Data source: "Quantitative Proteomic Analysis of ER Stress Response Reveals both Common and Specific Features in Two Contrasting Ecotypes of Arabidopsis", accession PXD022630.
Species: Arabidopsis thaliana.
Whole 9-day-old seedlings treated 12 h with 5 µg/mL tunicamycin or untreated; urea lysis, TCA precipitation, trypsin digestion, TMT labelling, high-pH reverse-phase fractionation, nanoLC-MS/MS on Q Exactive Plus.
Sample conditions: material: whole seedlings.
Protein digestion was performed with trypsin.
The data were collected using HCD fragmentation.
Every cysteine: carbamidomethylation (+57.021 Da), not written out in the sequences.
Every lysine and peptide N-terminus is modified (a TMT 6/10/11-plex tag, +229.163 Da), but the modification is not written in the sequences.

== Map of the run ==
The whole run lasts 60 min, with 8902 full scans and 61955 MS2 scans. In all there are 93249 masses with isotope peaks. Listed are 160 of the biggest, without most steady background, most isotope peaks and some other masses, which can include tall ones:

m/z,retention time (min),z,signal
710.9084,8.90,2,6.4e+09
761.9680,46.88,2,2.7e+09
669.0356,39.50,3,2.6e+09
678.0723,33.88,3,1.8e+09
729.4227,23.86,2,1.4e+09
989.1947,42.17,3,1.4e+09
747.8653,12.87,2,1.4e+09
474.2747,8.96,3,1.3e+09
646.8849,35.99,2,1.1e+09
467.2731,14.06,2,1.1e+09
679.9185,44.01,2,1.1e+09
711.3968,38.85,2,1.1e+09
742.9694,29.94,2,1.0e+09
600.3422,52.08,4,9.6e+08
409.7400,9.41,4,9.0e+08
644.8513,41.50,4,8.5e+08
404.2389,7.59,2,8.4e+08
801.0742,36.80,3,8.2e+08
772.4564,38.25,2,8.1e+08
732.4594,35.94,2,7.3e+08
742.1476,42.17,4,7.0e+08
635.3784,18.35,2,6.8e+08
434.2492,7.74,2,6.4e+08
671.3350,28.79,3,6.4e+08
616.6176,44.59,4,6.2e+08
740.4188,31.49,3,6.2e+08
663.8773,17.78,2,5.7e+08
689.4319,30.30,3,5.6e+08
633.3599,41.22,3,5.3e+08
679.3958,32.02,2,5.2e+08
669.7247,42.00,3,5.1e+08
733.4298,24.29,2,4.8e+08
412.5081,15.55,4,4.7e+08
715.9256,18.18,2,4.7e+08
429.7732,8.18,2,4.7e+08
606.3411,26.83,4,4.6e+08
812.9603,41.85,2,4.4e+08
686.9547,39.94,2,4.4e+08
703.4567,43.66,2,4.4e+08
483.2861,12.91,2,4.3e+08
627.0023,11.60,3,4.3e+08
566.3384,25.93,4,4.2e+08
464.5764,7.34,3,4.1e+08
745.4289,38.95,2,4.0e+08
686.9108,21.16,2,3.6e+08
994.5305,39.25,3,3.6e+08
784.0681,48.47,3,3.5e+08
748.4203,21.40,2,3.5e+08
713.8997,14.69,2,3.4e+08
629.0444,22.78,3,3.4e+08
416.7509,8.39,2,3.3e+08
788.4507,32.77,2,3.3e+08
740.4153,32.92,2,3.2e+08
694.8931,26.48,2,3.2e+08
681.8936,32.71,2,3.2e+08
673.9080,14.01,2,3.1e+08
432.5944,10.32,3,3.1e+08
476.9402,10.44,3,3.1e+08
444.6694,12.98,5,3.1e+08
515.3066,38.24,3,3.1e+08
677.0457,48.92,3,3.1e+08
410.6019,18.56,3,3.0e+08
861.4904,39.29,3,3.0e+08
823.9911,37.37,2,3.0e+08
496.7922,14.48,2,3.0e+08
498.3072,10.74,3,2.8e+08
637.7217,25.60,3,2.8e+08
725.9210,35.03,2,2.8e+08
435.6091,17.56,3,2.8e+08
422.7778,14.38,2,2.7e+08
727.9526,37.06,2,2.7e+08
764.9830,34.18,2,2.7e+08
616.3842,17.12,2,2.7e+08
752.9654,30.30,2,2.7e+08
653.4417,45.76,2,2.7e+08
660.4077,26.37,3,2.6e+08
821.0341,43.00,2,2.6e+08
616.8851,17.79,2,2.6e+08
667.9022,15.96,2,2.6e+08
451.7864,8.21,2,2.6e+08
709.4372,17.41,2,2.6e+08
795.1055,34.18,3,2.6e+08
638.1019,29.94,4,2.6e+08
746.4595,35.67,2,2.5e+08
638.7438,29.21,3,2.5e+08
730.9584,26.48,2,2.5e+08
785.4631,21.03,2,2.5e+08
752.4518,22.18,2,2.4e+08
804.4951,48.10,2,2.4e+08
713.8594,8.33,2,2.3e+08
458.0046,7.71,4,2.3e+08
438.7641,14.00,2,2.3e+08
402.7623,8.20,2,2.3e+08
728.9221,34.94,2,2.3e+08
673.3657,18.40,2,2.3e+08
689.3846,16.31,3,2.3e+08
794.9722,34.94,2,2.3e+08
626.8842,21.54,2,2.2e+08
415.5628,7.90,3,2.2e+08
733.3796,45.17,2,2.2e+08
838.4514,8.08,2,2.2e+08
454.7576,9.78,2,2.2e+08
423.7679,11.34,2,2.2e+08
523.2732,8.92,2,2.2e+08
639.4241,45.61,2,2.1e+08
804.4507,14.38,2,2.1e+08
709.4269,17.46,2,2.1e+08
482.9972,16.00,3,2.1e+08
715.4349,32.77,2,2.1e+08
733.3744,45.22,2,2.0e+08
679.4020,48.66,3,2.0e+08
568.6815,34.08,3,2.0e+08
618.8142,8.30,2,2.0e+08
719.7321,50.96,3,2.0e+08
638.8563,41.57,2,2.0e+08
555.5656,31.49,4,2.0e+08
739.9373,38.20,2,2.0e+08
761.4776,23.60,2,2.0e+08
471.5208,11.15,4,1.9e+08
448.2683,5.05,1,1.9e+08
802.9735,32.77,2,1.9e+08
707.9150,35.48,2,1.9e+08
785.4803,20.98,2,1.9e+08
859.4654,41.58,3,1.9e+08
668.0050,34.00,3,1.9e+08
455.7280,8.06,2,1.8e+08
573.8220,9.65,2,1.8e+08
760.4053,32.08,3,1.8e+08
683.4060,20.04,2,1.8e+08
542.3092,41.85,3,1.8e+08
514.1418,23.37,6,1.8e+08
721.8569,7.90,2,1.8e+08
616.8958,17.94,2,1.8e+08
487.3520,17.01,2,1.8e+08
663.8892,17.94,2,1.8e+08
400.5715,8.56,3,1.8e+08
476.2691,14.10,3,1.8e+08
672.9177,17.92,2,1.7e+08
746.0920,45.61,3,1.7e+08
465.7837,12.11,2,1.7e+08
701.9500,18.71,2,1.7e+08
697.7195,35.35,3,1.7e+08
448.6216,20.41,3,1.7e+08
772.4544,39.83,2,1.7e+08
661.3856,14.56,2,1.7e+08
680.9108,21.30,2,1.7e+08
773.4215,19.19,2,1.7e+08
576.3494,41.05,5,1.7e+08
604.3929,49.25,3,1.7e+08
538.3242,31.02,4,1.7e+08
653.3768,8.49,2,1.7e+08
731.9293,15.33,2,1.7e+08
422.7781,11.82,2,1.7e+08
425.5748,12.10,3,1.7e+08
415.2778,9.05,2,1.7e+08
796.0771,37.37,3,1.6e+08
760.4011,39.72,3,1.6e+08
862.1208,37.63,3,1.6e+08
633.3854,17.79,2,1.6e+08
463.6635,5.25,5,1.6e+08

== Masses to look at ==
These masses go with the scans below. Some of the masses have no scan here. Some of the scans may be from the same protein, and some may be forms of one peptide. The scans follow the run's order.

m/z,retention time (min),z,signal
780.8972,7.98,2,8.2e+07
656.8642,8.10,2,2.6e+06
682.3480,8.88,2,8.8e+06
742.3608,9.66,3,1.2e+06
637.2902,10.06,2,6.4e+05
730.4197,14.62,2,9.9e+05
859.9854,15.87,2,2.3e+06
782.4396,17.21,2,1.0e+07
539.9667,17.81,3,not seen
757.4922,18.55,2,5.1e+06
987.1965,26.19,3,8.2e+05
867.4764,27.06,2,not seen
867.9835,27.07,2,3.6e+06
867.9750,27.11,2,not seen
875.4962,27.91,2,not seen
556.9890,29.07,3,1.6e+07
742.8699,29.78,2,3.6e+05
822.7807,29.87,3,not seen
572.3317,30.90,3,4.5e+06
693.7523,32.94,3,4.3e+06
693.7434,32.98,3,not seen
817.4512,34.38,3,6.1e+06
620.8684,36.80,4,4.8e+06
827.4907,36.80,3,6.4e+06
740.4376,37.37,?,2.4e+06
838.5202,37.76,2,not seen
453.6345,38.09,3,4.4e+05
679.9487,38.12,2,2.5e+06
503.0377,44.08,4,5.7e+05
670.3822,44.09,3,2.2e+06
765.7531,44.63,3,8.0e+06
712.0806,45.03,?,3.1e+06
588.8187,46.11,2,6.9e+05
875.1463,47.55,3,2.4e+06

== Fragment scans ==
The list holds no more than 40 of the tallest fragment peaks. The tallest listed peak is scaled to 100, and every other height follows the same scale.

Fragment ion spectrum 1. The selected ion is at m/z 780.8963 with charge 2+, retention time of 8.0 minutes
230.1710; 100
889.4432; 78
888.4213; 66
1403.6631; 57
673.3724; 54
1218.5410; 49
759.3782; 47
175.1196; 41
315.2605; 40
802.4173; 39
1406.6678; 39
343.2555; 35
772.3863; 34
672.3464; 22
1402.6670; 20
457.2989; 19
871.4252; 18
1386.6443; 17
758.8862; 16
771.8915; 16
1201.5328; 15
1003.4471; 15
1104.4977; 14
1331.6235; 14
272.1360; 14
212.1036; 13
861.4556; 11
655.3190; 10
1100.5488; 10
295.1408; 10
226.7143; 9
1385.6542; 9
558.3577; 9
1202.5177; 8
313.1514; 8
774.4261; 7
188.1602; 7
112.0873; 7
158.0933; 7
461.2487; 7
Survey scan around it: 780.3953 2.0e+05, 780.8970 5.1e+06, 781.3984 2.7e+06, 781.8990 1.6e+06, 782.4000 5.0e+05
Ion assignments: 175.1196 [y1] | 461.2487 [y4] | 672.3464 [y6] | 759.3782 [y7] | 888.4213 [y8] | 1003.4471 [y9] | 1104.4977 [y10] | 1218.5410 [y11] | 343.2555 [b1] | 457.2989 [b2] | 673.3724 [b4] | 802.4173 [b5] | 889.4432 [b6] | 1100.5488 [b8] | 158.0933 [y1-NH3] | 272.1360 [y2-NH3] | 655.3190 [y6-NH3] | 315.2605 [a1] | 774.4261 [a5] | 861.4556 [a6] | 771.8915 [precursor-H2O 2+] | 772.3863 [precursor-NH3 2+] | 212.1036 [internal-PN] | 295.1408 [internal-PNT-H2O] | 313.1514 [internal-PNT] | 112.0873 [imm(R-NH3)] | 230.1710 [tag ion]
Sequence: INTDESPNTANR
ID confidence: 90%
Competing matches: none
From: Thioredoxin M4, chloroplastic (At3g15360, Q9SEU6)

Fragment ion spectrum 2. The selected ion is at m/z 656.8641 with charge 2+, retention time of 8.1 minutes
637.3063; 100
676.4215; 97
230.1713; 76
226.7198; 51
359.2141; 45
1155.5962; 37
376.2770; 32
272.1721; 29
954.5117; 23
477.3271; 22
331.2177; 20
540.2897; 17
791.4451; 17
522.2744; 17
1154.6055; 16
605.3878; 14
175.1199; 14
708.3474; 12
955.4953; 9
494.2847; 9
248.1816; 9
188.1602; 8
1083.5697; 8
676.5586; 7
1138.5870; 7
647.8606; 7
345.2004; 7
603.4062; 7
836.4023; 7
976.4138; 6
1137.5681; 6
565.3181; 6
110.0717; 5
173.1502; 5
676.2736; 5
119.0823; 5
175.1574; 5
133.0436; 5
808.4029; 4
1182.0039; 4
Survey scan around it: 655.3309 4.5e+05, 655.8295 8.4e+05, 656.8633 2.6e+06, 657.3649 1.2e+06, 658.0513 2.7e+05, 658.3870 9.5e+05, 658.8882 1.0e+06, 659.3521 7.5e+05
Ion assignments: 376.2770 [y1] | 477.3271 [y2] | 605.3878 [y3] | 676.4215 [y4] | 791.4451 [y5] | 954.5117 [y6] | 359.2141 [b1] | 522.2744 [b2] | 637.3063 [b3] | 708.3474 [b4] | 836.4023 [b5] | 331.2177 [a1] | 494.2847 [a2] | 808.4029 [a5] | 647.8606 [precursor-H2O 2+] | 230.1713 [tag ion]
Sequence: EYN[Deamidated]AQTK
ID confidence: 90%
Competing matches: none
From: Plastidial pyruvate kinase 2 (PKP2, Q9FLW9)

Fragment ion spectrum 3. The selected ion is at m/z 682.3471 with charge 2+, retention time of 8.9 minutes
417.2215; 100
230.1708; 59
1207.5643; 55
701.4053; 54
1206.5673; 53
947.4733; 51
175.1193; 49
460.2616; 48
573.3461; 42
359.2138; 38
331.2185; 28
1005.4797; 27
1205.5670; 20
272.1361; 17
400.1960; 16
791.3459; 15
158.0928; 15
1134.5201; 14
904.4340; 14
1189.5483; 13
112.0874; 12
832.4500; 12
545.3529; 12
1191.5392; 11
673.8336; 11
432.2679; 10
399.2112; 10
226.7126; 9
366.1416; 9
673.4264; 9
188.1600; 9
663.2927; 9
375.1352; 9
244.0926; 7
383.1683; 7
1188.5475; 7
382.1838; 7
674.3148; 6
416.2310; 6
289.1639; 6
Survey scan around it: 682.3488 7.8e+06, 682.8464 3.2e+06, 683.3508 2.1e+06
Ion assignments: 175.1193 [y1] | 289.1639 [y2] | 417.2215 [y3] | 663.2927 [y5] | 791.3459 [y6] | 904.4340 [y7] | 1005.4797 [y8] | 359.2138 [b1] | 460.2616 [b2] | 573.3461 [b3] | 701.4053 [b4] | 832.4500 [b5] | 947.4733 [b6] | 158.0928 [y1-NH3] | 272.1361 [y2-NH3] | 399.2112 [y3-H2O] | 400.1960 [y3-NH3] | 331.2185 [a1] | 432.2679 [a2] | 545.3529 [a3] | 673.8336 [precursor-NH3 2+] | 244.0926 [internal-DQ] | 375.1352 [internal-QMD] | 112.0874 [imm(R-NH3)] | 230.1708 [tag ion]
Sequence: ETIQMDQNR
ID confidence: 90%
Competing matches: none
From: ER membrane protein complex subunit 1 (AXX17_At5g11290, A0A178UCG6)

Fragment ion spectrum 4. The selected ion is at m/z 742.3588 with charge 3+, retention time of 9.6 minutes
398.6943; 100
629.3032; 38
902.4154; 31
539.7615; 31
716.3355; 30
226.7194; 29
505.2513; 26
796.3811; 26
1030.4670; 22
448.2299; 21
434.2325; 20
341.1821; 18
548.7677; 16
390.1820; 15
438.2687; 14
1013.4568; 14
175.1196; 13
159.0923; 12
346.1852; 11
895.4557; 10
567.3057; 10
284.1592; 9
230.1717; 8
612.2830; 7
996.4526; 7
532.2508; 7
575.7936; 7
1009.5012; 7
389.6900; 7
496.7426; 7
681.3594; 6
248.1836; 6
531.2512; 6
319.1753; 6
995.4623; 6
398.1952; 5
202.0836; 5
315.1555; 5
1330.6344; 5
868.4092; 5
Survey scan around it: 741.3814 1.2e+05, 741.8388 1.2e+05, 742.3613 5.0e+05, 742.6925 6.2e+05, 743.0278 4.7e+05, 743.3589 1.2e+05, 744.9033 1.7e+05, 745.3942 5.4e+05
Ion assignments: 175.1196 [y1] | 346.1852 [y3] | 532.2508 [y5] | 629.3032 [y6] | 315.1555 [y6 2+] | 716.3355 [y7] | 902.4154 [y8] | 1030.4670 [y9] | 438.2687 [b2] | 567.3057 [b3] | 284.1592 [b3 2+] | 681.3594 [b4] | 341.1821 [b4 2+] | 796.3811 [b5] | 398.6943 [b5 2+] | 895.4557 [b6] | 448.2299 [b6 2+] | 1009.5012 [b7] | 505.2513 [b7 2+] | 548.7677 [b8 2+] | 612.2830 [y6-NH3] | 1013.4568 [y9-NH3] | 389.6900 [b5-H2O 2+] | 390.1820 [b5-NH3 2+] | 496.7426 [b7-NH3 2+] | 539.7615 [b8-H2O 2+] | 202.0836 [internal-NS] | 159.0923 [imm(W)] | 230.1717 [tag ion]
Sequence: AHENDVNSVQWSPGEGNR
ID confidence: 90%
Competing matches: none
From: Protein CIA1 (CIA1, O80990)

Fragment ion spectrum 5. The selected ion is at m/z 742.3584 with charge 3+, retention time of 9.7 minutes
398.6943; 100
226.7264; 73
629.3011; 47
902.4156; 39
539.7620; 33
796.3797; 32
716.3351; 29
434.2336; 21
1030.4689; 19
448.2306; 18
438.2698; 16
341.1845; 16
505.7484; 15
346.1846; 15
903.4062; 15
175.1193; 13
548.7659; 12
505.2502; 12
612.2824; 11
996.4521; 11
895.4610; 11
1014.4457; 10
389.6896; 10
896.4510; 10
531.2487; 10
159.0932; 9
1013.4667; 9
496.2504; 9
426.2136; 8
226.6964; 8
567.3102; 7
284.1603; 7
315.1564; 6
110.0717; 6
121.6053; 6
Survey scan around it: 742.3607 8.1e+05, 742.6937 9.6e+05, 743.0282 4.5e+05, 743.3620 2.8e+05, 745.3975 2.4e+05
The same precursor as scan 4 and at about the same time. The peaks in common include that scan's b8 2+, y1, y3, y6, y6 2+, y7, y8 and y9.
Ion assignments: 175.1193 [y1] | 346.1846 [y3] | 629.3011 [y6] | 315.1564 [y6 2+] | 716.3351 [y7] | 902.4156 [y8] | 1030.4689 [y9] | 438.2698 [b2] | 567.3102 [b3] | 284.1603 [b3 2+] | 341.1845 [b4 2+] | 796.3797 [b5] | 398.6943 [b5 2+] | 895.4610 [b6] | 448.2306 [b6 2+] | 505.2502 [b7 2+] | 548.7659 [b8 2+] | 612.2824 [y6-NH3] | 389.6896 [b5-H2O 2+] | 496.2504 [b7-H2O 2+] | 539.7620 [b8-H2O 2+] | 110.0717 [imm(H)] | 159.0932 [imm(W)] | 896.4510 [b6 iso1] | 903.4062 [y8 iso1]
Sequence: AHENDVNSVQWSPGEGNR
ID confidence: 90%
Competing matches: none
From: Protein CIA1 (CIA1, O80990)

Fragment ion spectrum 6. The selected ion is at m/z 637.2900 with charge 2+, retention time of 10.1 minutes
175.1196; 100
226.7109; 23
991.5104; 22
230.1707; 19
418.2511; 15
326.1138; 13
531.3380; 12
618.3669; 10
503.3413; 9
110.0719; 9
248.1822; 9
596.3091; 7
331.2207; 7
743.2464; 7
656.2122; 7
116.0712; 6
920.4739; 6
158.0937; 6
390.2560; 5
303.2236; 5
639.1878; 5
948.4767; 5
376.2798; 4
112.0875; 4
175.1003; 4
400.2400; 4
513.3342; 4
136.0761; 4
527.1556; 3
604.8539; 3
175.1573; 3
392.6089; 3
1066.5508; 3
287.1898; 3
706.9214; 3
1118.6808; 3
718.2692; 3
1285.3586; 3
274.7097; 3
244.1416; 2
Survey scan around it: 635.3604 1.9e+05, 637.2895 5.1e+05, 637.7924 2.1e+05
Ion assignments: -
Sequence: no reliable match

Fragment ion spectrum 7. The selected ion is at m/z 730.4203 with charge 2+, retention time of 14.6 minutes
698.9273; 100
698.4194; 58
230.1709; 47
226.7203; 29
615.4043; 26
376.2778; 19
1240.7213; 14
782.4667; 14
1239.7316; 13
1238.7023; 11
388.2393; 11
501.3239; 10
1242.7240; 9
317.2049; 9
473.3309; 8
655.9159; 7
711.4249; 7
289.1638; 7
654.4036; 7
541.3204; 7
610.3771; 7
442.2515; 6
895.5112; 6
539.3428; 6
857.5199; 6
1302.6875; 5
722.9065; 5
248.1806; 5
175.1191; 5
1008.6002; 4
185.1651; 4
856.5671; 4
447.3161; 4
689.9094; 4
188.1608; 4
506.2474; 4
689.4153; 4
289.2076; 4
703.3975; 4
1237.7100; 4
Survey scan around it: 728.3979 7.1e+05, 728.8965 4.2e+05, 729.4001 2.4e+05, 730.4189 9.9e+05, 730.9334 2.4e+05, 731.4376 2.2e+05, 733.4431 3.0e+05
Ion assignments: 376.2778 [y1] | 539.3428 [y2] | 610.3771 [y3] | 711.4249 [y4] | 317.2049 [b1] | 388.2393 [b2] | 501.3239 [b3] | 895.5112 [y6-CH4SO] | 1008.6002 [y7-CH4SO] | 289.2076 [a1] | 473.3309 [a3] | 698.4194 [precursor-CH4SO 2+] | 230.1709 [tag ion]
Sequence: SALM[Oxidation]TTAYK
ID confidence: 99%
Competing matches: none
From: Subtilisin-like protease SBT1.7 (SBT1.7, O65351)

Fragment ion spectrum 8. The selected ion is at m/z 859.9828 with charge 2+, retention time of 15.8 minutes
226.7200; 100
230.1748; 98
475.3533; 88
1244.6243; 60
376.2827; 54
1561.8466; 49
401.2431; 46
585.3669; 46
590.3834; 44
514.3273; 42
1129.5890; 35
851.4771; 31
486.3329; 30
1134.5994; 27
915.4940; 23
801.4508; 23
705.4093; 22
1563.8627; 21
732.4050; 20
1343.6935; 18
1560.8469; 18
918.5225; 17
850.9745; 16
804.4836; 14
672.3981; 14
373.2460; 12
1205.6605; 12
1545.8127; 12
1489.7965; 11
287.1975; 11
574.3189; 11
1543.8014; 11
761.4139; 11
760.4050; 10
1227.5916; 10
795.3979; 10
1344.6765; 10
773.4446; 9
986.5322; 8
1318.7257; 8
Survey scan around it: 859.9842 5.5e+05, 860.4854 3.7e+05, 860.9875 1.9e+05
Ion assignments: 376.2827 [y1] | 475.3533 [y2] | 590.3834 [y3] | 705.4093 [y4] | 804.4836 [y5] | 918.5225 [y6] | 1134.5994 [y8] | 1205.6605 [y9] | 1318.7257 [y10] | 287.1975 [b1] | 401.2431 [b2] | 514.3273 [b3] | 585.3669 [b4] | 672.3981 [b5] | 801.4508 [b6] | 915.4940 [b7] | 1129.5890 [b9] | 1244.6243 [b10] | 1343.6935 [b11] | 1227.5916 [b10-NH3] | 373.2460 [a2] | 486.3329 [a3] | 773.4446 [a6] | 850.9745 [precursor-H2O 2+] | 851.4771 [precursor-NH3 2+] | 230.1748 [tag ion] | 1344.6765 [b11 iso1]
Sequence: GNLASENVDDVK
ID confidence: 99%
Competing matches: none
From: Endoplasmin homolog (HSP90-7, Q9STX5)

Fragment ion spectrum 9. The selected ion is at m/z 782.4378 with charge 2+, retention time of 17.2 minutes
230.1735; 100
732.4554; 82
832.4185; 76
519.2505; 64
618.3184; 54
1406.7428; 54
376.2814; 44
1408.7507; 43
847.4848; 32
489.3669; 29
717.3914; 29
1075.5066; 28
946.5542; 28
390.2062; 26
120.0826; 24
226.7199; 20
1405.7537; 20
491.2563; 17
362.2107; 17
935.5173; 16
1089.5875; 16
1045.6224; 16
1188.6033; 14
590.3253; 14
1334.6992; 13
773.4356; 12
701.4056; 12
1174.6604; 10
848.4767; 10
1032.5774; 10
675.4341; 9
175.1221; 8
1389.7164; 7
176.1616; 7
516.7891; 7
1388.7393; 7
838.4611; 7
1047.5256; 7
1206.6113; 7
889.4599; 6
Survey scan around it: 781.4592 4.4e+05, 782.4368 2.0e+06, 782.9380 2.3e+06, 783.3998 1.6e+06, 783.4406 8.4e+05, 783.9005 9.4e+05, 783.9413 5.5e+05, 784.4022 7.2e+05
Ion assignments: 376.2814 [y1] | 489.3669 [y2] | 675.4341 [y4] | 732.4554 [y5] | 847.4848 [y6] | 946.5542 [y7] | 1045.6224 [y8] | 1174.6604 [y9] | 390.2062 [b1] | 519.2505 [b2] | 618.3184 [b3] | 717.3914 [b4] | 832.4185 [b5] | 1075.5066 [b8] | 1188.6033 [b9] | 362.2107 [a1] | 491.2563 [a2] | 590.3253 [a3] | 1047.5256 [a8] | 773.4356 [precursor-H2O 2+] | 230.1735 [tag ion] | 848.4767 [y6 iso1]
Sequence: CEVVDGGELK
ID confidence: 99%
Competing matches: none
From: Plastidial pyruvate kinase 2 (PKP2, Q9FLW9)

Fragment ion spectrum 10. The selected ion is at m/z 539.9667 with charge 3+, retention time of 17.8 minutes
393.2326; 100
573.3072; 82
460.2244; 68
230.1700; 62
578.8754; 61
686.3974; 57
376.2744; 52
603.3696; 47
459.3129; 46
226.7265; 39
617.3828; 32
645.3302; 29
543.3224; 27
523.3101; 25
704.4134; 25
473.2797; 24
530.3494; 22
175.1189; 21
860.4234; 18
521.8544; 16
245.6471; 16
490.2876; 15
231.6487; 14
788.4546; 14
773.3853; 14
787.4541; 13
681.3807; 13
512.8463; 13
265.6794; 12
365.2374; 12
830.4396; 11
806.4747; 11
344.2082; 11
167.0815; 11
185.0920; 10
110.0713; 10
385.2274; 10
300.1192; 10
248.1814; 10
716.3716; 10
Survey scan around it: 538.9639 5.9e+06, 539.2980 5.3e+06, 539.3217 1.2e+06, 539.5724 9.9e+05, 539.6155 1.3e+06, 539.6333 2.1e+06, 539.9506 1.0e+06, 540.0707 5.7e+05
Ion assignments: 175.1189 [y1] | 473.2797 [y4] | 645.3302 [y6] | 716.3716 [y7] | 773.3853 [y8] | 860.4234 [y9] | 460.2244 [b2] | 573.3072 [b3] | 686.3974 [b4] | 230.1700 [tag ion]
Sequence: DDIIASGAGDNAIR with an M+1 precursor
ID confidence: 99%
Competing matches: none
From: Protein CIA1 (CIA1, O80990)

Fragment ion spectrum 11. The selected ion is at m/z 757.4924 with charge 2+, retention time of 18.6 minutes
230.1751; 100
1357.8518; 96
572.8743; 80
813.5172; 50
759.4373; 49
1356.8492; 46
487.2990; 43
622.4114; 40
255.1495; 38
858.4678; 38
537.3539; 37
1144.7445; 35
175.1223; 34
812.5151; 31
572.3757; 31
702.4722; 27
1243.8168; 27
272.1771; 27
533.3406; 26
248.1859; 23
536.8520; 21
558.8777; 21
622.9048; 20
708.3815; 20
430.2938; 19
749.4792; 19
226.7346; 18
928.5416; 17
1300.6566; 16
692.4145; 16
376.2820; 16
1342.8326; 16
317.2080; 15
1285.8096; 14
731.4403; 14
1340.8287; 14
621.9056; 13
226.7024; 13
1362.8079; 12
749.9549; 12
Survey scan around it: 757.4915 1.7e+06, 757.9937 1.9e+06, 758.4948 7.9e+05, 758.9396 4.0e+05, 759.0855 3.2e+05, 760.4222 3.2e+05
Ion assignments: 175.1223 [y1] | 272.1771 [y2] | 812.5151 [y8] | 702.4722 [b2] | 536.8520 [b6 2+] | 572.3757 [b7 2+] | 621.9056 [b8 2+] | 255.1495 [y2-NH3] | 230.1751 [tag ion]
Sequence: KDSIIGAVPR
ID confidence: 99%
Competing matches: none
From: Thioredoxin M4, chloroplastic (At3g15360, Q9SEU6)

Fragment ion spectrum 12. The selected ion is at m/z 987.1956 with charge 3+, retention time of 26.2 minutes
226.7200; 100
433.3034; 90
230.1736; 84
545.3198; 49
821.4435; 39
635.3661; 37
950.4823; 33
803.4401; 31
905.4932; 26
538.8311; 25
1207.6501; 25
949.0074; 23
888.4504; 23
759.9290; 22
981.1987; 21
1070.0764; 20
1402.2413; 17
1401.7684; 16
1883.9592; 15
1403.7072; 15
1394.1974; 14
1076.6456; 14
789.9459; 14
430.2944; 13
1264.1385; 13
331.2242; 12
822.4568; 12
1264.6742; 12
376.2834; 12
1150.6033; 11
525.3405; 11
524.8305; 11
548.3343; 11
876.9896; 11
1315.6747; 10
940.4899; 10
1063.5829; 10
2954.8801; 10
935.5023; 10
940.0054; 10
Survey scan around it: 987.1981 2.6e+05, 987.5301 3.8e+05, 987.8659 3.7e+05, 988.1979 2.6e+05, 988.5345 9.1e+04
Ion assignments: 376.2834 [y1] | 433.3034 [y2] | 548.3343 [y3] | 635.3661 [y4] | 821.4435 [y5] | 950.4823 [y6] | 1063.5829 [y7] | 1150.6033 [y8] | 1207.6501 [y9] | 1883.9592 [y16] | 331.2242 [b1] | 430.2944 [b2] | 545.3198 [b3] | 1076.6456 [b6] | 538.8311 [b6 2+] | 759.9290 [b11 2+] | 803.4401 [b12 2+] | 876.9896 [b13 2+] | 905.4932 [b14 2+] | 949.0074 [b15 2+] | 1070.0764 [b17 2+] | 1264.1385 [b20 2+] | 940.0054 [b15-H2O 2+] | 940.4899 [b15-NH3 2+] | 981.1987 [precursor-H2O 3+] | 230.1736 [tag ion] | 822.4568 [y5 iso1]
Sequence: TVDSSKPSGSNSFGSIEWSDGK
ID confidence: 99%
Competing matches: none
From: Subtilisin-like protease SBT1.7 (SBT1.7, O65351)

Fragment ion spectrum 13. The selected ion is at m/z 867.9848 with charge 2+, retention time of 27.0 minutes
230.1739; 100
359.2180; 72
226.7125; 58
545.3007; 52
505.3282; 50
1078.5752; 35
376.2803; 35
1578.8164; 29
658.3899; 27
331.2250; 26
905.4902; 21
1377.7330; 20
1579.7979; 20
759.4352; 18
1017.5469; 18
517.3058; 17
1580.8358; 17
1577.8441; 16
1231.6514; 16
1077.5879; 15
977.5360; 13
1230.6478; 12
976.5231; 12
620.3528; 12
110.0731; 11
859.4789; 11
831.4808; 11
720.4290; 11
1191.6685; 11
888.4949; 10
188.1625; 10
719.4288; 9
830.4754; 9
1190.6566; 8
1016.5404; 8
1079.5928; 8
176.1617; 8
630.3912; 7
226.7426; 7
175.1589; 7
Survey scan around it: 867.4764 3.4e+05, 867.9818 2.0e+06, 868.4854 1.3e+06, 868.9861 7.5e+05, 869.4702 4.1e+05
Ion assignments: 376.2803 [y1] | 505.3282 [y2] | 620.3528 [y3] | 719.4288 [y4] | 905.4902 [y6] | 976.5231 [y7] | 1077.5879 [y8] | 1190.6566 [y9] | 359.2180 [b1] | 545.3007 [b2] | 658.3899 [b3] | 759.4352 [b4] | 830.4754 [b5] | 1016.5404 [b7] | 1230.6478 [b9] | 331.2250 [a1] | 517.3058 [a2] | 630.3912 [a3] | 859.4789 [precursor-NH3 2+] | 230.1739 [tag ion] | 977.5360 [y7 iso1] | 1191.6685 [y9 iso1] | 1231.6514 [b9 iso1]
Sequence: EWITAGEVDEK
ID confidence: 99%
Competing matches: none
From: Protein EDS1L (EDS1, Q9XF23)

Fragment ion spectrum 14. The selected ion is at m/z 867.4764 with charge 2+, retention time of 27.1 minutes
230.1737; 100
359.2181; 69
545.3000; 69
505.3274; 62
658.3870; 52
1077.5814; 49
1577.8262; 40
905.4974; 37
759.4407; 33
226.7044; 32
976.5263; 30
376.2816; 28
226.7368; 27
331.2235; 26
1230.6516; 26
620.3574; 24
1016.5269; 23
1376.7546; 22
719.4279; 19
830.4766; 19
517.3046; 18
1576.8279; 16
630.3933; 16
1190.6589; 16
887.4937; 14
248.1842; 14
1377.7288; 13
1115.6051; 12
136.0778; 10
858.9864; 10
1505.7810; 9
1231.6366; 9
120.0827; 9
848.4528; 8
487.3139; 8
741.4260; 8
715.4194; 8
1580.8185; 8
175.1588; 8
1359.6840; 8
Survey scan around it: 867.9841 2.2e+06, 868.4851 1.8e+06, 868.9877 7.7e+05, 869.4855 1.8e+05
Ion assignments: 376.2816 [y1] | 359.2181 [b1] | 545.3000 [b2] | 658.3870 [b3] | 759.4407 [b4] | 830.4766 [b5] | 887.4937 [b6] | 1016.5269 [b7] | 1115.6051 [b8] | 1230.6516 [b9] | 487.3139 [y2-NH3] | 741.4260 [b4-H2O] | 331.2235 [a1] | 517.3046 [a2] | 630.3933 [a3] | 858.9864 [precursor-NH3 2+] | 230.1737 [tag ion] | 1231.6366 [b9 iso1]
Sequence: EWITAGEVDQK
ID confidence: 90%
Competing matches: none
From: a variant or close relative of Protein EDS1L (EDS1, Q9XF23)

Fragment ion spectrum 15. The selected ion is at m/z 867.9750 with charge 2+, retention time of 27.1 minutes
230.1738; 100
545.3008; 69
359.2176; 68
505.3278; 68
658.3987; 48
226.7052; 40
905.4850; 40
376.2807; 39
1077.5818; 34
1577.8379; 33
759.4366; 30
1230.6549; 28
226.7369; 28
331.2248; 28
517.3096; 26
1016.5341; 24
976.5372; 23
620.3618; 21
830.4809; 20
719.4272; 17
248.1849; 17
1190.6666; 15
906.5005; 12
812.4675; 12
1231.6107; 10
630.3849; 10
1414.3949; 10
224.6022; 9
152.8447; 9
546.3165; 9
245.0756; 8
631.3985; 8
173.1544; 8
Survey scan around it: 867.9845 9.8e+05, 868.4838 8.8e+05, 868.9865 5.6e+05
Same precursor as scan 13 and at about the same time. Recurring here: that scan's y1, y2, y3, y4, y6, y7, y8 and y9.
Ion assignments: 376.2807 [y1] | 505.3278 [y2] | 620.3618 [y3] | 719.4272 [y4] | 905.4850 [y6] | 976.5372 [y7] | 1077.5818 [y8] | 1190.6666 [y9] | 359.2176 [b1] | 545.3008 [b2] | 658.3987 [b3] | 759.4366 [b4] | 830.4809 [b5] | 1016.5341 [b7] | 1230.6549 [b9] | 812.4675 [b5-H2O] | 331.2248 [a1] | 517.3096 [a2] | 630.3849 [a3] | 230.1738 [tag ion] | 631.3985 [a3 iso1] | 906.5005 [y6 iso1]
Sequence: EWITAGEVDEK
ID confidence: 99%
Competing matches: none
From: Protein EDS1L (EDS1, Q9XF23)

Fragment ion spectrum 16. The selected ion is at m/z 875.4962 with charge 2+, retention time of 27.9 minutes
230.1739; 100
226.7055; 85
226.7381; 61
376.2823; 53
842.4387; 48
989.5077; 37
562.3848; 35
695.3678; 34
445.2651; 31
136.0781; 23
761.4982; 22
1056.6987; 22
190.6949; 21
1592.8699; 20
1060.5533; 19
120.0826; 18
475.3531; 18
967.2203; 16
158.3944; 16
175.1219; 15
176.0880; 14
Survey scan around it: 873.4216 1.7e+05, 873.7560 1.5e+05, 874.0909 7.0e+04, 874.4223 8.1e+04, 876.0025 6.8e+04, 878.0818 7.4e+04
Ion assignments: 376.2823 [y1] | 475.3531 [y2] | 562.3848 [y3] | 445.2651 [b2] | 695.3678 [b4] | 842.4387 [b5] | 989.5077 [b6] | 1060.5533 [b7] | 120.0826 [imm(F)] | 136.0781 [imm(Y)] | 230.1739 [tag ion]
Sequence: SQSYFFAQSVK
ID confidence: 99%
Competing matches: none
From: ER membrane protein complex subunit 1 (AXX17_At5g11290, A0A178UCG6)

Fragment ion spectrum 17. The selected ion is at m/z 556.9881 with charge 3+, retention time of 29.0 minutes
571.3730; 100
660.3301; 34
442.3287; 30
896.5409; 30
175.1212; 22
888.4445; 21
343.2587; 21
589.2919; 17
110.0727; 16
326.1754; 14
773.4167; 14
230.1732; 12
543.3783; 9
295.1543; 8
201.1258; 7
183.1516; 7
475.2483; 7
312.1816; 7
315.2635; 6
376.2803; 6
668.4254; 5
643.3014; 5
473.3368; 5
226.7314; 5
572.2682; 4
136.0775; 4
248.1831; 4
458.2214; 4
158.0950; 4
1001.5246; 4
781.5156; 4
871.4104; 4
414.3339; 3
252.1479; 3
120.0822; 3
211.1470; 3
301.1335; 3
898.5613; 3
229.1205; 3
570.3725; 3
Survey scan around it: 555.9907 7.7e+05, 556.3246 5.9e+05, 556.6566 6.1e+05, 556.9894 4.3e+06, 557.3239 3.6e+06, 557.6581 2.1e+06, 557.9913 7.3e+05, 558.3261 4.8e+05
Ion assignments: 175.1212 [y1] | 312.1816 [y2] | 475.2483 [y3] | 589.2919 [y4] | 660.3301 [y5] | 773.4167 [y6] | 888.4445 [y7] | 1001.5246 [y8] | 343.2587 [b1] | 442.3287 [b2] | 571.3730 [b3] | 668.4254 [b4] | 781.5156 [b5] | 896.5409 [b6] | 158.0950 [y1-NH3] | 458.2214 [y3-NH3] | 572.2682 [y4-NH3] | 643.3014 [y5-NH3] | 871.4104 [y7-NH3] | 315.2635 [a1] | 414.3339 [a2] | 543.3783 [a3] | 183.1516 [internal-PL-CO] | 201.1258 [internal-VE-CO] | 211.1470 [internal-PL] | 229.1205 [internal-VE] | 301.1335 [internal-YH] | 326.1754 [internal-VEP] | 110.0727 [imm(H)] | 136.0775 [imm(Y)] | 230.1732 [tag ion]
Sequence: LVEPLDIANYHR
ID confidence: 99%
Competing matches: none
From: Protein EDS1L (EDS1, Q9XF23)

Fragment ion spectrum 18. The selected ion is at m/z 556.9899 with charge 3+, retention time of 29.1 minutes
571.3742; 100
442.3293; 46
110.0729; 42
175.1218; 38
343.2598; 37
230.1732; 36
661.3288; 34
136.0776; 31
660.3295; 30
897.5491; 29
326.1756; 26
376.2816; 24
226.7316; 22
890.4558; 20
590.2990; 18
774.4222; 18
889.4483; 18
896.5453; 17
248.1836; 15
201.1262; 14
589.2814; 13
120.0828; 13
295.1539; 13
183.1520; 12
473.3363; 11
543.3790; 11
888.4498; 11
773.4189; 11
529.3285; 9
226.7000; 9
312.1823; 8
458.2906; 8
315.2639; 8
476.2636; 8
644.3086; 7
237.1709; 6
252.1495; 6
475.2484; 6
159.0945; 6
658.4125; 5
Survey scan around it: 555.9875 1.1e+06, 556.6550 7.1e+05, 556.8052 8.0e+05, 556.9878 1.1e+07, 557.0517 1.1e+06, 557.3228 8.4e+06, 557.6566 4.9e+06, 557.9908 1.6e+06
Same precursor as scan 17 and at about the same time. Shared peaks include scan 17's b3, b6, y1, y2, y3, y5, y6 and y7.
Ion assignments: 175.1218 [y1] | 312.1823 [y2] | 475.2484 [y3] | 295.1539 [y4 2+] | 660.3295 [y5] | 773.4189 [y6] | 888.4498 [y7] | 343.2598 [b1] | 442.3293 [b2] | 571.3742 [b3] | 896.5453 [b6] | 315.2639 [a1] | 543.3790 [a3] | 326.1756 [internal-VEP] | 110.0729 [imm(H)] | 136.0776 [imm(Y)] | 230.1732 [tag ion]
Sequence: LVEPLDIANYHR
ID confidence: 99%
Competing matches: none
From: Protein EDS1L (EDS1, Q9XF23)

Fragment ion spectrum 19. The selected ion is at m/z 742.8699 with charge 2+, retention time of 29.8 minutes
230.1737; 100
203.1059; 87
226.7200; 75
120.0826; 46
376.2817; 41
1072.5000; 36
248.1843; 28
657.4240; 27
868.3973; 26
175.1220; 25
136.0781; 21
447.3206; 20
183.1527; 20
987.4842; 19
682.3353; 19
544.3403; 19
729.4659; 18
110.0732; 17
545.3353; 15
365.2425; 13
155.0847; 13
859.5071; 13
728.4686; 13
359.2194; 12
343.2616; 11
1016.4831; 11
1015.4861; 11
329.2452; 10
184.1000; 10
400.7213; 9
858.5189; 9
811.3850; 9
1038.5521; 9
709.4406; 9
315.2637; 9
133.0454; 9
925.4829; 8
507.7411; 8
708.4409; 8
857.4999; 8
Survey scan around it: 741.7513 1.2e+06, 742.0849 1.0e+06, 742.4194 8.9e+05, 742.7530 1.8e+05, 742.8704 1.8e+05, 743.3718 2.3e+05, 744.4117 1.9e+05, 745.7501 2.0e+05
Ion assignments: 203.1059 [y2] | 682.3353 [b4] | 811.3850 [b5] | 868.3973 [b6] | 1015.4861 [b7] | 1072.5000 [b8] | 987.4842 [a7] | 120.0826 [imm(F)] | 136.0781 [imm(Y)] | 230.1737 [tag ion] | 1016.4831 [b7 iso1]
Sequence: SYSDEGFGPIPS
ID confidence: 99%
Competing matches: none
From: Subtilisin-like protease SBT1.7 (SBT1.7, O65351)

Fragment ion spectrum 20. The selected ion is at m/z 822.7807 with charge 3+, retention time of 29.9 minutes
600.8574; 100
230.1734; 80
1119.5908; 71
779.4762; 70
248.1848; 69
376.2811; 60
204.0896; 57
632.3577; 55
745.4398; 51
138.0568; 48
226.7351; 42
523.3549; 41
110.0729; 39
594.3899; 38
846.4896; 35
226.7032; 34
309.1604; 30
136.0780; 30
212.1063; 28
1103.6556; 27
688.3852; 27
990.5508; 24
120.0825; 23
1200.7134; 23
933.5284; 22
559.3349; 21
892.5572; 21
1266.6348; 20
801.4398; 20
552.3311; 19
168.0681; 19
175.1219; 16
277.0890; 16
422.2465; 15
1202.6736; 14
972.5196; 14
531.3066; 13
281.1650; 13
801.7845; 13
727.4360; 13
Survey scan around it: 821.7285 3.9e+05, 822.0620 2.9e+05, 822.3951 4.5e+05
Ion assignments: 376.2811 [y1] | 523.3549 [y2] | 594.3899 [y3] | 779.4762 [y5] | 892.5572 [y6] | 1103.6556 [y8] | 552.3311 [y8 2+] | 1200.7134 [y9] | 600.8574 [y9 2+] | 531.3066 [b3] | 632.3577 [b4] | 745.4398 [b5] | 846.4896 [b6] | 933.5284 [b7] | 990.5508 [b8] | 1119.5908 [b9] | 1266.6348 [b10] | 727.4360 [b5-H2O] | 972.5196 [b8-H2O] | 801.4398 [precursor-CH4SO 3+] | 212.1063 [internal-PN] | 277.0890 [internal-EM[Oxidation]] | 309.1604 [internal-PPN] | 422.2465 [internal-PPNL] | 120.0825 [imm(F)] | 230.1734 [tag ion] | 801.7845 [precursor-CH4SO 3+ iso1]
Sequence: TEATITSGEM[Oxidation]PPNLGQAFK
ID confidence: 99%
Competing matches: none
From: Plastidial pyruvate kinase 2 (PKP2, Q9FLW9)

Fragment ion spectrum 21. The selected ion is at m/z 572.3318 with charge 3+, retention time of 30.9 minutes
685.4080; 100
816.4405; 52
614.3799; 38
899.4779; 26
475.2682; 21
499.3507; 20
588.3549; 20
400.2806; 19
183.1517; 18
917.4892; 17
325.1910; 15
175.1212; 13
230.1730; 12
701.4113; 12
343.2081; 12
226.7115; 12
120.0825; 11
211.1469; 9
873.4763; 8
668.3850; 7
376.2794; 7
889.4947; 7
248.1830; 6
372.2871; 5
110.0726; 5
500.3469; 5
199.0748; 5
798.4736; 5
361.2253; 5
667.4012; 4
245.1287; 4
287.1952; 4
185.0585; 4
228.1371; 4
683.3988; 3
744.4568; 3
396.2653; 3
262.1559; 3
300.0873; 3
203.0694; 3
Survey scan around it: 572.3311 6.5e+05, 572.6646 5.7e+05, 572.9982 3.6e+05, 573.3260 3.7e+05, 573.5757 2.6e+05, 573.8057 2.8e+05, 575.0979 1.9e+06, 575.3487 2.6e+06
Ion assignments: 175.1212 [y1] | 262.1559 [y2] | 361.2253 [y3] | 475.2682 [y4] | 588.3549 [y5] | 685.4080 [y6] | 343.2081 [y6 2+] | 287.1952 [b1] | 400.2806 [b2] | 499.3507 [b3] | 614.3799 [b4] | 701.4113 [b5] | 816.4405 [b6] | 917.4892 [b7] | 245.1287 [y2-NH3] | 667.4012 [y6-H2O] | 668.3850 [y6-NH3] | 683.3988 [b5-H2O] | 899.4779 [b7-H2O] | 372.2871 [a2] | 889.4947 [a7] | 183.1517 [internal-LP-CO] | 185.0585 [internal-DS-H2O] | 203.0694 [internal-DS] | 211.1469 [internal-LP] | 228.1371 [internal-LN] | 325.1910 [internal-PLN] | 230.1730 [tag ion] | 500.3469 [b3 iso1]
Sequence: GLVDSDTLPLNVSR
ID confidence: 99%
Competing matches: none
From: Endoplasmin homolog (HSP90-7, Q9STX5)

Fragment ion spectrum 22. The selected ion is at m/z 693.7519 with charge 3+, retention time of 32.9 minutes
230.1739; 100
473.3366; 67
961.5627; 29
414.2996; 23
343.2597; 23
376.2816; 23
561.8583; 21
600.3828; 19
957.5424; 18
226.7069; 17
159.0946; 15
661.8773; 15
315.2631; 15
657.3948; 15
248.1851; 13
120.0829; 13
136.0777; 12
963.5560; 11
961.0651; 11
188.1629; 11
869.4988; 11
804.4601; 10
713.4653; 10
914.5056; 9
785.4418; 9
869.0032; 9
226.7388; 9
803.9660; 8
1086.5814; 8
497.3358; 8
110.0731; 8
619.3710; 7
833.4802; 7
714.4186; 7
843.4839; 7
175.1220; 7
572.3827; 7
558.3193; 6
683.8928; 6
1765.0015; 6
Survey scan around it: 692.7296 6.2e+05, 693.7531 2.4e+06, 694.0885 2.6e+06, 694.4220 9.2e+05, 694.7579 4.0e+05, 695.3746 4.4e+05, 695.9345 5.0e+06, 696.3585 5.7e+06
Ion assignments: 376.2816 [y1] | 473.3366 [y2] | 497.3358 [y4 2+] | 561.8583 [y5 2+] | 619.3710 [y6 2+] | 683.8928 [y7 2+] | 833.4802 [y9 2+] | 869.0032 [y10 2+] | 343.2597 [b1] | 414.2996 [b2] | 600.3828 [b3] | 713.4653 [b4] | 957.5424 [b6] | 1086.5814 [b7] | 803.9660 [b9 2+] | 843.4839 [b10-H2O 2+] | 315.2631 [a1] | 572.3827 [a3] | 136.0777 [imm(Y)] | 159.0946 [imm(W)] | 230.1739 [tag ion] | 804.4601 [b9 2+ iso1] | 869.4988 [y10 2+ iso1]
Sequence: LAWIEDEYKPK
ID confidence: 99%
Competing matches: none
From: Protein EDS1L (EDS1, Q9XF23)

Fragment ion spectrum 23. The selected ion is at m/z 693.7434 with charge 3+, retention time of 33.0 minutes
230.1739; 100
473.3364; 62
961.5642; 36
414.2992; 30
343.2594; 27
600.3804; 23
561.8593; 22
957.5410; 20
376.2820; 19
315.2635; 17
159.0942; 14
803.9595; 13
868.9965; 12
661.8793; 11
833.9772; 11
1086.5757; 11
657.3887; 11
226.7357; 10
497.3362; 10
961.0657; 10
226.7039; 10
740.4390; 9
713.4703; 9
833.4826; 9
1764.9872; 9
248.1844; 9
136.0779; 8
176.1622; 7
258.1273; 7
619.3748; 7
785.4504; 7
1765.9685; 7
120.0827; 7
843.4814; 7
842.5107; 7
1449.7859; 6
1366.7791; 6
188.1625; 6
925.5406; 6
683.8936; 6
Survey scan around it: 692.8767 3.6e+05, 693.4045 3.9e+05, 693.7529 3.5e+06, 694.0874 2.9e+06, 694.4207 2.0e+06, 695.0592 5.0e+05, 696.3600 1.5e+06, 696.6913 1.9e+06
The same precursor as scan 22 and at about the same time. Shared peaks include that scan's y1, y2, y4 2+, y5 2+, y6 2+, y7 2+, y9 2+ and y10 2+.
Ion assignments: 376.2820 [y1] | 473.3364 [y2] | 497.3362 [y4 2+] | 561.8593 [y5 2+] | 619.3748 [y6 2+] | 1366.7791 [y7] | 683.8936 [y7 2+] | 740.4390 [y8 2+] | 833.4826 [y9 2+] | 868.9965 [y10 2+] | 343.2594 [b1] | 414.2992 [b2] | 600.3804 [b3] | 713.4703 [b4] | 842.5107 [b5] | 957.5410 [b6] | 1086.5757 [b7] | 803.9595 [b9 2+] | 843.4814 [b10-H2O 2+] | 315.2635 [a1] | 258.1273 [internal-AW] | 136.0779 [imm(Y)] | 159.0942 [imm(W)] | 230.1739 [tag ion] | 833.9772 [y9 2+ iso1]
Sequence: LAWIEDEYKPK
ID confidence: 90%
Competing matches: none
From: Protein EDS1L (EDS1, Q9XF23)

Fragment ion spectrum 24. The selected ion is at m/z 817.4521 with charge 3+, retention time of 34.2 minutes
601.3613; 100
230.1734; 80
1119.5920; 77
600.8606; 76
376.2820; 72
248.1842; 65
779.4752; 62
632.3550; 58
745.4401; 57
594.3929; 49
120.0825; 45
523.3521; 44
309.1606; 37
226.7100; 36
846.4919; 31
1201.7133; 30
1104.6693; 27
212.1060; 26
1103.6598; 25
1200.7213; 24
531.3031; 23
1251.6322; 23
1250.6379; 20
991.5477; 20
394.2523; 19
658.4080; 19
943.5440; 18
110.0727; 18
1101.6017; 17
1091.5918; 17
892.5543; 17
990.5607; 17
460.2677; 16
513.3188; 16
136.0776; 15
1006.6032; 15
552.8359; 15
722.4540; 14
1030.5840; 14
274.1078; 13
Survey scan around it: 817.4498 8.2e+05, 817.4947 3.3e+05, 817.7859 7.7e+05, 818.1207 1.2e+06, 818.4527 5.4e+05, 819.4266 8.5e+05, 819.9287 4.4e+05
Relative to scan 20, the neutral mass is about 15.99 Da lighter. Shared peaks include that scan's y1, y2, y3, y5, y6, y8, y9 and y9 2+. Moved by the same mass: that scan's b10 to 1250.6379.
Ion assignments: 376.2820 [y1] | 523.3521 [y2] | 594.3929 [y3] | 722.4540 [y4] | 779.4752 [y5] | 892.5543 [y6] | 1006.6032 [y7] | 1103.6598 [y8] | 1200.7213 [y9] | 600.8606 [y9 2+] | 460.2677 [b2] | 531.3031 [b3] | 632.3550 [b4] | 745.4401 [b5] | 846.4919 [b6] | 1119.5920 [b9] | 1250.6379 [b10] | 1091.5918 [a9] | 212.1060 [internal-PN] | 274.1078 [internal-SGE] | 309.1606 [internal-PPN] | 120.0825 [imm(F)] | 230.1734 [tag ion] | 601.3613 [y9 2+ iso1] | 1104.6693 [y8 iso1] | 1201.7133 [y9 iso1] | 1251.6322 [b10 iso1]
Sequence: TEATITSGEMPPNLGQAFK
ID confidence: 99%
Competing matches: none
From: Plastidial pyruvate kinase 2 (PKP2, Q9FLW9)

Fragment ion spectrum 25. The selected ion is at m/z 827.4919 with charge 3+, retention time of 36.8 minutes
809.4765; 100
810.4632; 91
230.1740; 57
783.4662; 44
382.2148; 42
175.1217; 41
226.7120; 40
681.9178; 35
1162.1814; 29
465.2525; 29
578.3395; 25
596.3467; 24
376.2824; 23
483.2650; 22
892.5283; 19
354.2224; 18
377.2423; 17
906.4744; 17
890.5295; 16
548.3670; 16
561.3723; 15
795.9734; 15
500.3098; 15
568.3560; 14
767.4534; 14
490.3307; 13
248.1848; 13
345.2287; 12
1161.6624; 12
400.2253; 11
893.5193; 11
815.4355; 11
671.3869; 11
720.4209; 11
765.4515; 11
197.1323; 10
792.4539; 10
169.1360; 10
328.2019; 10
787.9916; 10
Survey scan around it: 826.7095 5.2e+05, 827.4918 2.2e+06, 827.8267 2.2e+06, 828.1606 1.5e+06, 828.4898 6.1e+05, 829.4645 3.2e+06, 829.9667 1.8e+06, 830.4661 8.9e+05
Ion assignments: 376.2824 [y1] | 548.3670 [y3] | 720.4209 [y5] | 906.4744 [y7] | 795.9734 [y11 2+] | 377.2423 [b1] | 490.3307 [b2] | 561.3723 [b3] | 890.5295 [b6] | 681.9178 [b8 2+] | 787.9916 [b10 2+] | 230.1740 [tag ion]
Sequence: FLALTDKDVLGEGDTAK
ID confidence: 99%
Competing matches: none
From: Endoplasmin homolog (HSP90-7, Q9STX5)

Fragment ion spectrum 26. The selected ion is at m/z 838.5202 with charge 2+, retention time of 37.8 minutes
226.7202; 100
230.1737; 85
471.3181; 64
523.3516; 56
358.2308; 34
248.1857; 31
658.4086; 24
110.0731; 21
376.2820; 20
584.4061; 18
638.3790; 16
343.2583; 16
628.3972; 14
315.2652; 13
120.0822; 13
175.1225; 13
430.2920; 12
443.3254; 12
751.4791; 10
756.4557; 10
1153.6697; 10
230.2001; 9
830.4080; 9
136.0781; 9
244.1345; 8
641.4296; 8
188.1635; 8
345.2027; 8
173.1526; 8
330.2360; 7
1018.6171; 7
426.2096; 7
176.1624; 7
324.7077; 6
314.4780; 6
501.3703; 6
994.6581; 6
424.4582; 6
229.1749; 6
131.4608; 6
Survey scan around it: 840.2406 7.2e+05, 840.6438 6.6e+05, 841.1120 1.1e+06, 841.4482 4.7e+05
Ion assignments: 376.2820 [y1] | 523.3516 [y2] | 638.3790 [y3] | 751.4791 [y4] | 1018.6171 [y7] | 343.2583 [b1] | 430.2920 [b2] | 658.4086 [b4] | 1153.6697 [b9] | 315.2652 [a1] | 501.3703 [a3] | 120.0822 [imm(F)] | 230.1737 [tag ion]
Sequence: ISVEPAVLN[Deamidated]FK
ID confidence: 99%
Competing matches: none
From: Subtilisin-like protease SBT1.7 (SBT1.7, O65351)

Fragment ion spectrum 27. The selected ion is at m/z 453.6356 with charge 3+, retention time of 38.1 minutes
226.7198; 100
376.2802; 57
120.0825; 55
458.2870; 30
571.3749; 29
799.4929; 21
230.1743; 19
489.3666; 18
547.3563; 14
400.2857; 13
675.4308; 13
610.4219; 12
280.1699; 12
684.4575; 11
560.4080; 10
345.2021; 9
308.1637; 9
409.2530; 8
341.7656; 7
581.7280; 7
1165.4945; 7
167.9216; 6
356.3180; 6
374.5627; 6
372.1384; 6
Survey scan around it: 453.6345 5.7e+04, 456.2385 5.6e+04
Ion assignments: 376.2802 [y1] | 489.3666 [y2] | 560.4080 [y3] | 675.4308 [y4] | 345.2021 [b1] | 458.2870 [b2] | 571.3749 [b3] | 684.4575 [b4] | 799.4929 [b5] | 230.1743 [tag ion]
Sequence: DLIIDAIK
ID confidence: 99%
Competing matches: none
From: Putative NADPH dependent mannose 6-phosphate reductase (Q8LD92)

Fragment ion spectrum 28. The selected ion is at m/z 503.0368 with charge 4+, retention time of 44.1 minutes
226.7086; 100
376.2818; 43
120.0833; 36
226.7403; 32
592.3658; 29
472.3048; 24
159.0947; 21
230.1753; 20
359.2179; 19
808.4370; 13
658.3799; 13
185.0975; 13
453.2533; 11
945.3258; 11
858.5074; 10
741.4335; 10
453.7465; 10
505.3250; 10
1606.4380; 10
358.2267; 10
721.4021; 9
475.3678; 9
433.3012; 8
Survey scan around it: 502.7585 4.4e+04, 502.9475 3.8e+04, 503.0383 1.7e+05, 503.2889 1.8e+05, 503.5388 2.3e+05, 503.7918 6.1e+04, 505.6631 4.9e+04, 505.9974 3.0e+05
Ion assignments: 376.2818 [y1] | 505.3250 [y2] | 592.3658 [y3] | 721.4021 [y4] | 808.4370 [y5] | 453.2533 [y6 2+] | 359.2179 [b1] | 472.3048 [b2] | 658.3799 [b3] | 858.5074 [b5] | 741.4335 [b4-H2O] | 185.0975 [internal-PS] | 120.0833 [imm(F)] | 159.0947 [imm(W)] | 230.1753 [tag ion]
Sequence: ELWTVVFPSESEK
ID confidence: 99%
Competing matches: none
From: ER membrane protein complex subunit 1 (AXX17_At5g11290, A0A178UCG6)

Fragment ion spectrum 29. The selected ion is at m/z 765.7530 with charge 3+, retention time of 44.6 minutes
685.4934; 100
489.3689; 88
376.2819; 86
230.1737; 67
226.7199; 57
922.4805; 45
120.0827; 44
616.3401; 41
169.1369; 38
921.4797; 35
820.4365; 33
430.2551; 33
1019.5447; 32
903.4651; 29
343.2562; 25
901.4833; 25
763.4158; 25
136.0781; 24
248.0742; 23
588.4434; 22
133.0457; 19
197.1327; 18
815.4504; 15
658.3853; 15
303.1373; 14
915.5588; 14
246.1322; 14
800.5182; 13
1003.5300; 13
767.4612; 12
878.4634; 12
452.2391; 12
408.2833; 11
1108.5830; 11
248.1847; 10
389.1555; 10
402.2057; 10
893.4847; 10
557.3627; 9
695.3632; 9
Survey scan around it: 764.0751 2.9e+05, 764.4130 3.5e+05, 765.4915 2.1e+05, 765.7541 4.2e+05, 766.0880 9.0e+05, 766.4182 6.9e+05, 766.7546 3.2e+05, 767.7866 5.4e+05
Ion assignments: 376.2819 [y1] | 489.3689 [y2] | 588.4434 [y3] | 685.4934 [y4] | 343.2562 [y4 2+] | 800.5182 [y5] | 915.5588 [y6] | 430.2551 [b2] | 616.3401 [b3] | 763.4158 [b4] | 820.4365 [b5] | 921.4797 [b6] | 903.4651 [b6-H2O] | 893.4847 [a6] | 169.1369 [internal-PV-CO] | 197.1327 [internal-PV] | 248.0742 [internal-SC] | 389.1555 [internal-CLD] | 120.0827 [imm(F)] | 133.0457 [imm(C(cam))] | 230.1737 [tag ion]
Sequence: AEWFGTVSCLDDPVLK
ID confidence: 99%
Competing matches: none
From: Putative NADPH dependent mannose 6-phosphate reductase (Q8LD92)

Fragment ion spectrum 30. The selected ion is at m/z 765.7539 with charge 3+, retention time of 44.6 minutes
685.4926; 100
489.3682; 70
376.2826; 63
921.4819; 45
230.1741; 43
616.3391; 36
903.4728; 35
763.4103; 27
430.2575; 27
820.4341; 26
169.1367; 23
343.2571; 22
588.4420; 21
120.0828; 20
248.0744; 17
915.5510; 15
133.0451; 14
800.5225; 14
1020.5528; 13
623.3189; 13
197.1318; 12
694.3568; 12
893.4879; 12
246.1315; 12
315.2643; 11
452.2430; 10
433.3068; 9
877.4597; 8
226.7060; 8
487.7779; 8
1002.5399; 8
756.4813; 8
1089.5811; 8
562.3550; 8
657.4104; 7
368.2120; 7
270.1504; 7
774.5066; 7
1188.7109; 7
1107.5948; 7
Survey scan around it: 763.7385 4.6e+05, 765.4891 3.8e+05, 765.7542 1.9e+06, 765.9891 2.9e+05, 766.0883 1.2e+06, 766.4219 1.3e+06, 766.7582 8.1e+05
The same precursor as scan 29 and at about the same time. Shared peaks include scan 29's b5, b6, y1, y2, y3, y4, y5 and y6.
Ion assignments: 376.2826 [y1] | 489.3682 [y2] | 588.4420 [y3] | 685.4926 [y4] | 800.5225 [y5] | 915.5510 [y6] | 430.2575 [b2] | 616.3391 [b3] | 763.4103 [b4] | 820.4341 [b5] | 921.4819 [b6] | 1020.5528 [b7] | 1107.5948 [b8] | 903.4728 [b6-H2O] | 1002.5399 [b7-H2O] | 1089.5811 [b8-H2O] | 893.4879 [a6] | 169.1367 [internal-PV-CO] | 197.1318 [internal-PV] | 248.0744 [internal-SC] | 120.0828 [imm(F)] | 133.0451 [imm(C(cam))] | 230.1741 [tag ion]
Sequence: AEWFGTVSCLDDPVLK
ID confidence: 99%
Competing matches: none
From: Putative NADPH dependent mannose 6-phosphate reductase (Q8LD92)

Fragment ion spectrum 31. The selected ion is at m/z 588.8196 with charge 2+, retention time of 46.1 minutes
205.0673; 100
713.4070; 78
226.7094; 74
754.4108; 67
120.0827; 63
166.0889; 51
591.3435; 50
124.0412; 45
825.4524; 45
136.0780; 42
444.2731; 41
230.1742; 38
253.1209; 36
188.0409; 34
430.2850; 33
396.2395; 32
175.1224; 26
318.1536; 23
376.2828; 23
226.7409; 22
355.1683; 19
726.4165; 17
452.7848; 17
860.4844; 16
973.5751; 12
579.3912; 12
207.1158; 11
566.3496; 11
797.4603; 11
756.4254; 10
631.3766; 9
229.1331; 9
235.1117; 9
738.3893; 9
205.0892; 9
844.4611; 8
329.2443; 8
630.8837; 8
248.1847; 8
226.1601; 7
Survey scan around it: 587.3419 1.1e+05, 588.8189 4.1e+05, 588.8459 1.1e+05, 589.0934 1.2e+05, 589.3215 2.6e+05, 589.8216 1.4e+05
Ion assignments: 166.0889 [y1] | 253.1209 [y2] | 329.2443 [b1] | 444.2731 [b2] | 591.3435 [b3] | 754.4108 [b4] | 825.4524 [b5] | 235.1117 [y2-H2O] | 726.4165 [a4] | 797.4603 [a5] | 120.0827 [imm(F)] | 136.0780 [imm(Y)] | 230.1742 [tag ion]
Sequence: VDFYAVSF
ID confidence: 99%
Competing matches: none
From: Plastidial pyruvate kinase 2 (PKP2, Q9FLW9) (or a close relative)

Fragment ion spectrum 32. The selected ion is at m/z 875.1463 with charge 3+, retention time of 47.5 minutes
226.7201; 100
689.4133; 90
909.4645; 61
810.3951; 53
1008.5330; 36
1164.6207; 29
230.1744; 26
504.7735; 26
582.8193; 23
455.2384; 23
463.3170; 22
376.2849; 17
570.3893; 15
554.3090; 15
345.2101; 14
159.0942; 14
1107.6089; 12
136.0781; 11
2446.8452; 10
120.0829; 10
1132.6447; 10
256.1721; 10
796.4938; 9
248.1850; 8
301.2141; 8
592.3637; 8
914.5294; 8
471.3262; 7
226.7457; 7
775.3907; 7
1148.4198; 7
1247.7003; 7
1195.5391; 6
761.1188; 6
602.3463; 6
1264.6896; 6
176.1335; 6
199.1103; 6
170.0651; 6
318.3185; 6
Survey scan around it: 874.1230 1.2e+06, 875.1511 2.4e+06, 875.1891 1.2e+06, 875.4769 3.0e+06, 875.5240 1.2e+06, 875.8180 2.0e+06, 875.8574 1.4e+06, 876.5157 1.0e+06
Ion assignments: 376.2849 [y1] | 463.3170 [y2] | 592.3637 [y3] | 689.4133 [y4] | 345.2101 [y4 2+] | 1132.6447 [y8] | 301.2141 [b1] | 810.3951 [b6] | 909.4645 [b7] | 1008.5330 [b8] | 1107.6089 [b9] | 1164.6207 [b10] | 256.1721 [internal-VVG] | 136.0781 [imm(Y)] | 159.0942 [imm(W)] | 230.1744 [tag ion]
Sequence: AGSYSDVVVGVLDTGVWPESK
ID confidence: 99%
Competing matches: none
From: Subtilisin-like protease SBT1.7 (SBT1.7, O65351)

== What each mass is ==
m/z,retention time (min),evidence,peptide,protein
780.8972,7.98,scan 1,INTDESPNTANR,At3g15360
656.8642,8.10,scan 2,EYN[Deamidated]AQTK,PKP2
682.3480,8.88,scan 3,ETIQMDQNR,ER membrane protein complex subunit 1 (A0A178UCG6)
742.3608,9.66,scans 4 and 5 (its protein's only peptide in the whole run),AHENDVNSVQWSPGEGNR,CIA1 (rests on one peptide)
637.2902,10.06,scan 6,unknown,-
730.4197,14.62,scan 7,SALM[Oxidation]TTAYK,SBT1.7
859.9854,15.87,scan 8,GNLASENVDDVK,HSP90-7
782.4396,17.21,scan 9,CEVVDGGELK,PKP2
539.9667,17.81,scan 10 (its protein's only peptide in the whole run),DDIIASGAGDNAIR with an M+1 precursor,CIA1 (rests on one peptide)
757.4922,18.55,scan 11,KDSIIGAVPR,At3g15360
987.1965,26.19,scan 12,TVDSSKPSGSNSFGSIEWSDGK,SBT1.7
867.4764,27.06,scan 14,EWITAGEVDQK,a variant or close relative of EDS1
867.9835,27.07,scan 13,EWITAGEVDEK,EDS1
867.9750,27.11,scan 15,EWITAGEVDEK,EDS1
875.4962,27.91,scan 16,SQSYFFAQSVK,ER membrane protein complex subunit 1 (A0A178UCG6)
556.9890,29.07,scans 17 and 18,LVEPLDIANYHR,EDS1
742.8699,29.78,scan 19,SYSDEGFGPIPS,SBT1.7
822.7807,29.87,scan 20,TEATITSGEM[Oxidation]PPNLGQAFK,PKP2
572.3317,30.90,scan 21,GLVDSDTLPLNVSR,HSP90-7
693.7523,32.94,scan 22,LAWIEDEYKPK,EDS1
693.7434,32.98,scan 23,LAWIEDEYKPK,EDS1
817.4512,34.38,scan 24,TEATITSGEMPPNLGQAFK,PKP2
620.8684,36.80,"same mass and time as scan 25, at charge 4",FLALTDKDVLGEGDTAK,HSP90-7
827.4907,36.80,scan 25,FLALTDKDVLGEGDTAK,HSP90-7
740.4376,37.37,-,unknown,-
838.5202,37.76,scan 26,ISVEPAVLN[Deamidated]FK,SBT1.7
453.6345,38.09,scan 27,DLIIDAIK,Putative NADPH dependent mannose 6-phosphate reductase (Q8LD92)
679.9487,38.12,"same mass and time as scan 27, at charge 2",DLIIDAIK,Putative NADPH dependent mannose 6-phosphate reductase (Q8LD92)
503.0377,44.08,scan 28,ELWTVVFPSESEK,ER membrane protein complex subunit 1 (A0A178UCG6)
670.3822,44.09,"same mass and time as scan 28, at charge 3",ELWTVVFPSESEK,ER membrane protein complex subunit 1 (A0A178UCG6)
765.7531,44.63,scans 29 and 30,AEWFGTVSCLDDPVLK,Putative NADPH dependent mannose 6-phosphate reductase (Q8LD92)
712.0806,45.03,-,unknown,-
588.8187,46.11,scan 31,VDFYAVSF,PKP2 (or a close relative)
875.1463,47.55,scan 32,AGSYSDVVVGVLDTGVWPESK,SBT1.7

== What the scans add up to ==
- Scans 1 and 11: 2 peptides of Thioredoxin M4, chloroplastic (At3g15360, Q9SEU6). These scans cover residues 142-153 and 171-180 of its 193 residues.
- Scans 2, 9, 20, 24 and 31: 4 peptides of Plastidial pyruvate kinase 2 (PKP2, Q9FLW9). These scans cover residues 160-166, 250-259, 292-299 and 440-458 of its 579 residues. 1 of the peptides could also come from a close relative.
- Scans 3, 16 and 28: 3 peptides of ER membrane protein complex subunit 1 (AXX17_At5g11290, A0A178UCG6). These scans cover residues 356-364, 664-676 and 824-834 of its 982 residues.
- Scans 4, 5 and 10: 2 peptides of Protein CIA1 (CIA1, O80990). These scans cover residues 278-291 and 315-332 of its 352 residues.
- Scans 7, 12, 19, 26 and 32: 5 peptides of Subtilisin-like protease SBT1.7 (SBT1.7, O65351). These scans cover residues 127-159, 569-577, 701-711 and 724-745 of its 757 residues.
- Scans 8, 21 and 25: 3 peptides of Endoplasmin homolog (HSP90-7, Q9STX5). These scans cover residues 120-136, 442-455 and 650-661 of its 823 residues.
- Scans 13, 14, 15, 17, 18, 22 and 23: 4 peptides of Protein EDS1L (EDS1, Q9XF23) or of its close relatives.
- Scans 27, 29 and 30: 2 peptides of Putative NADPH dependent mannose 6-phosphate reductase (Q8LD92). These scans cover residues 28-35 and 218-233 of its 309 residues.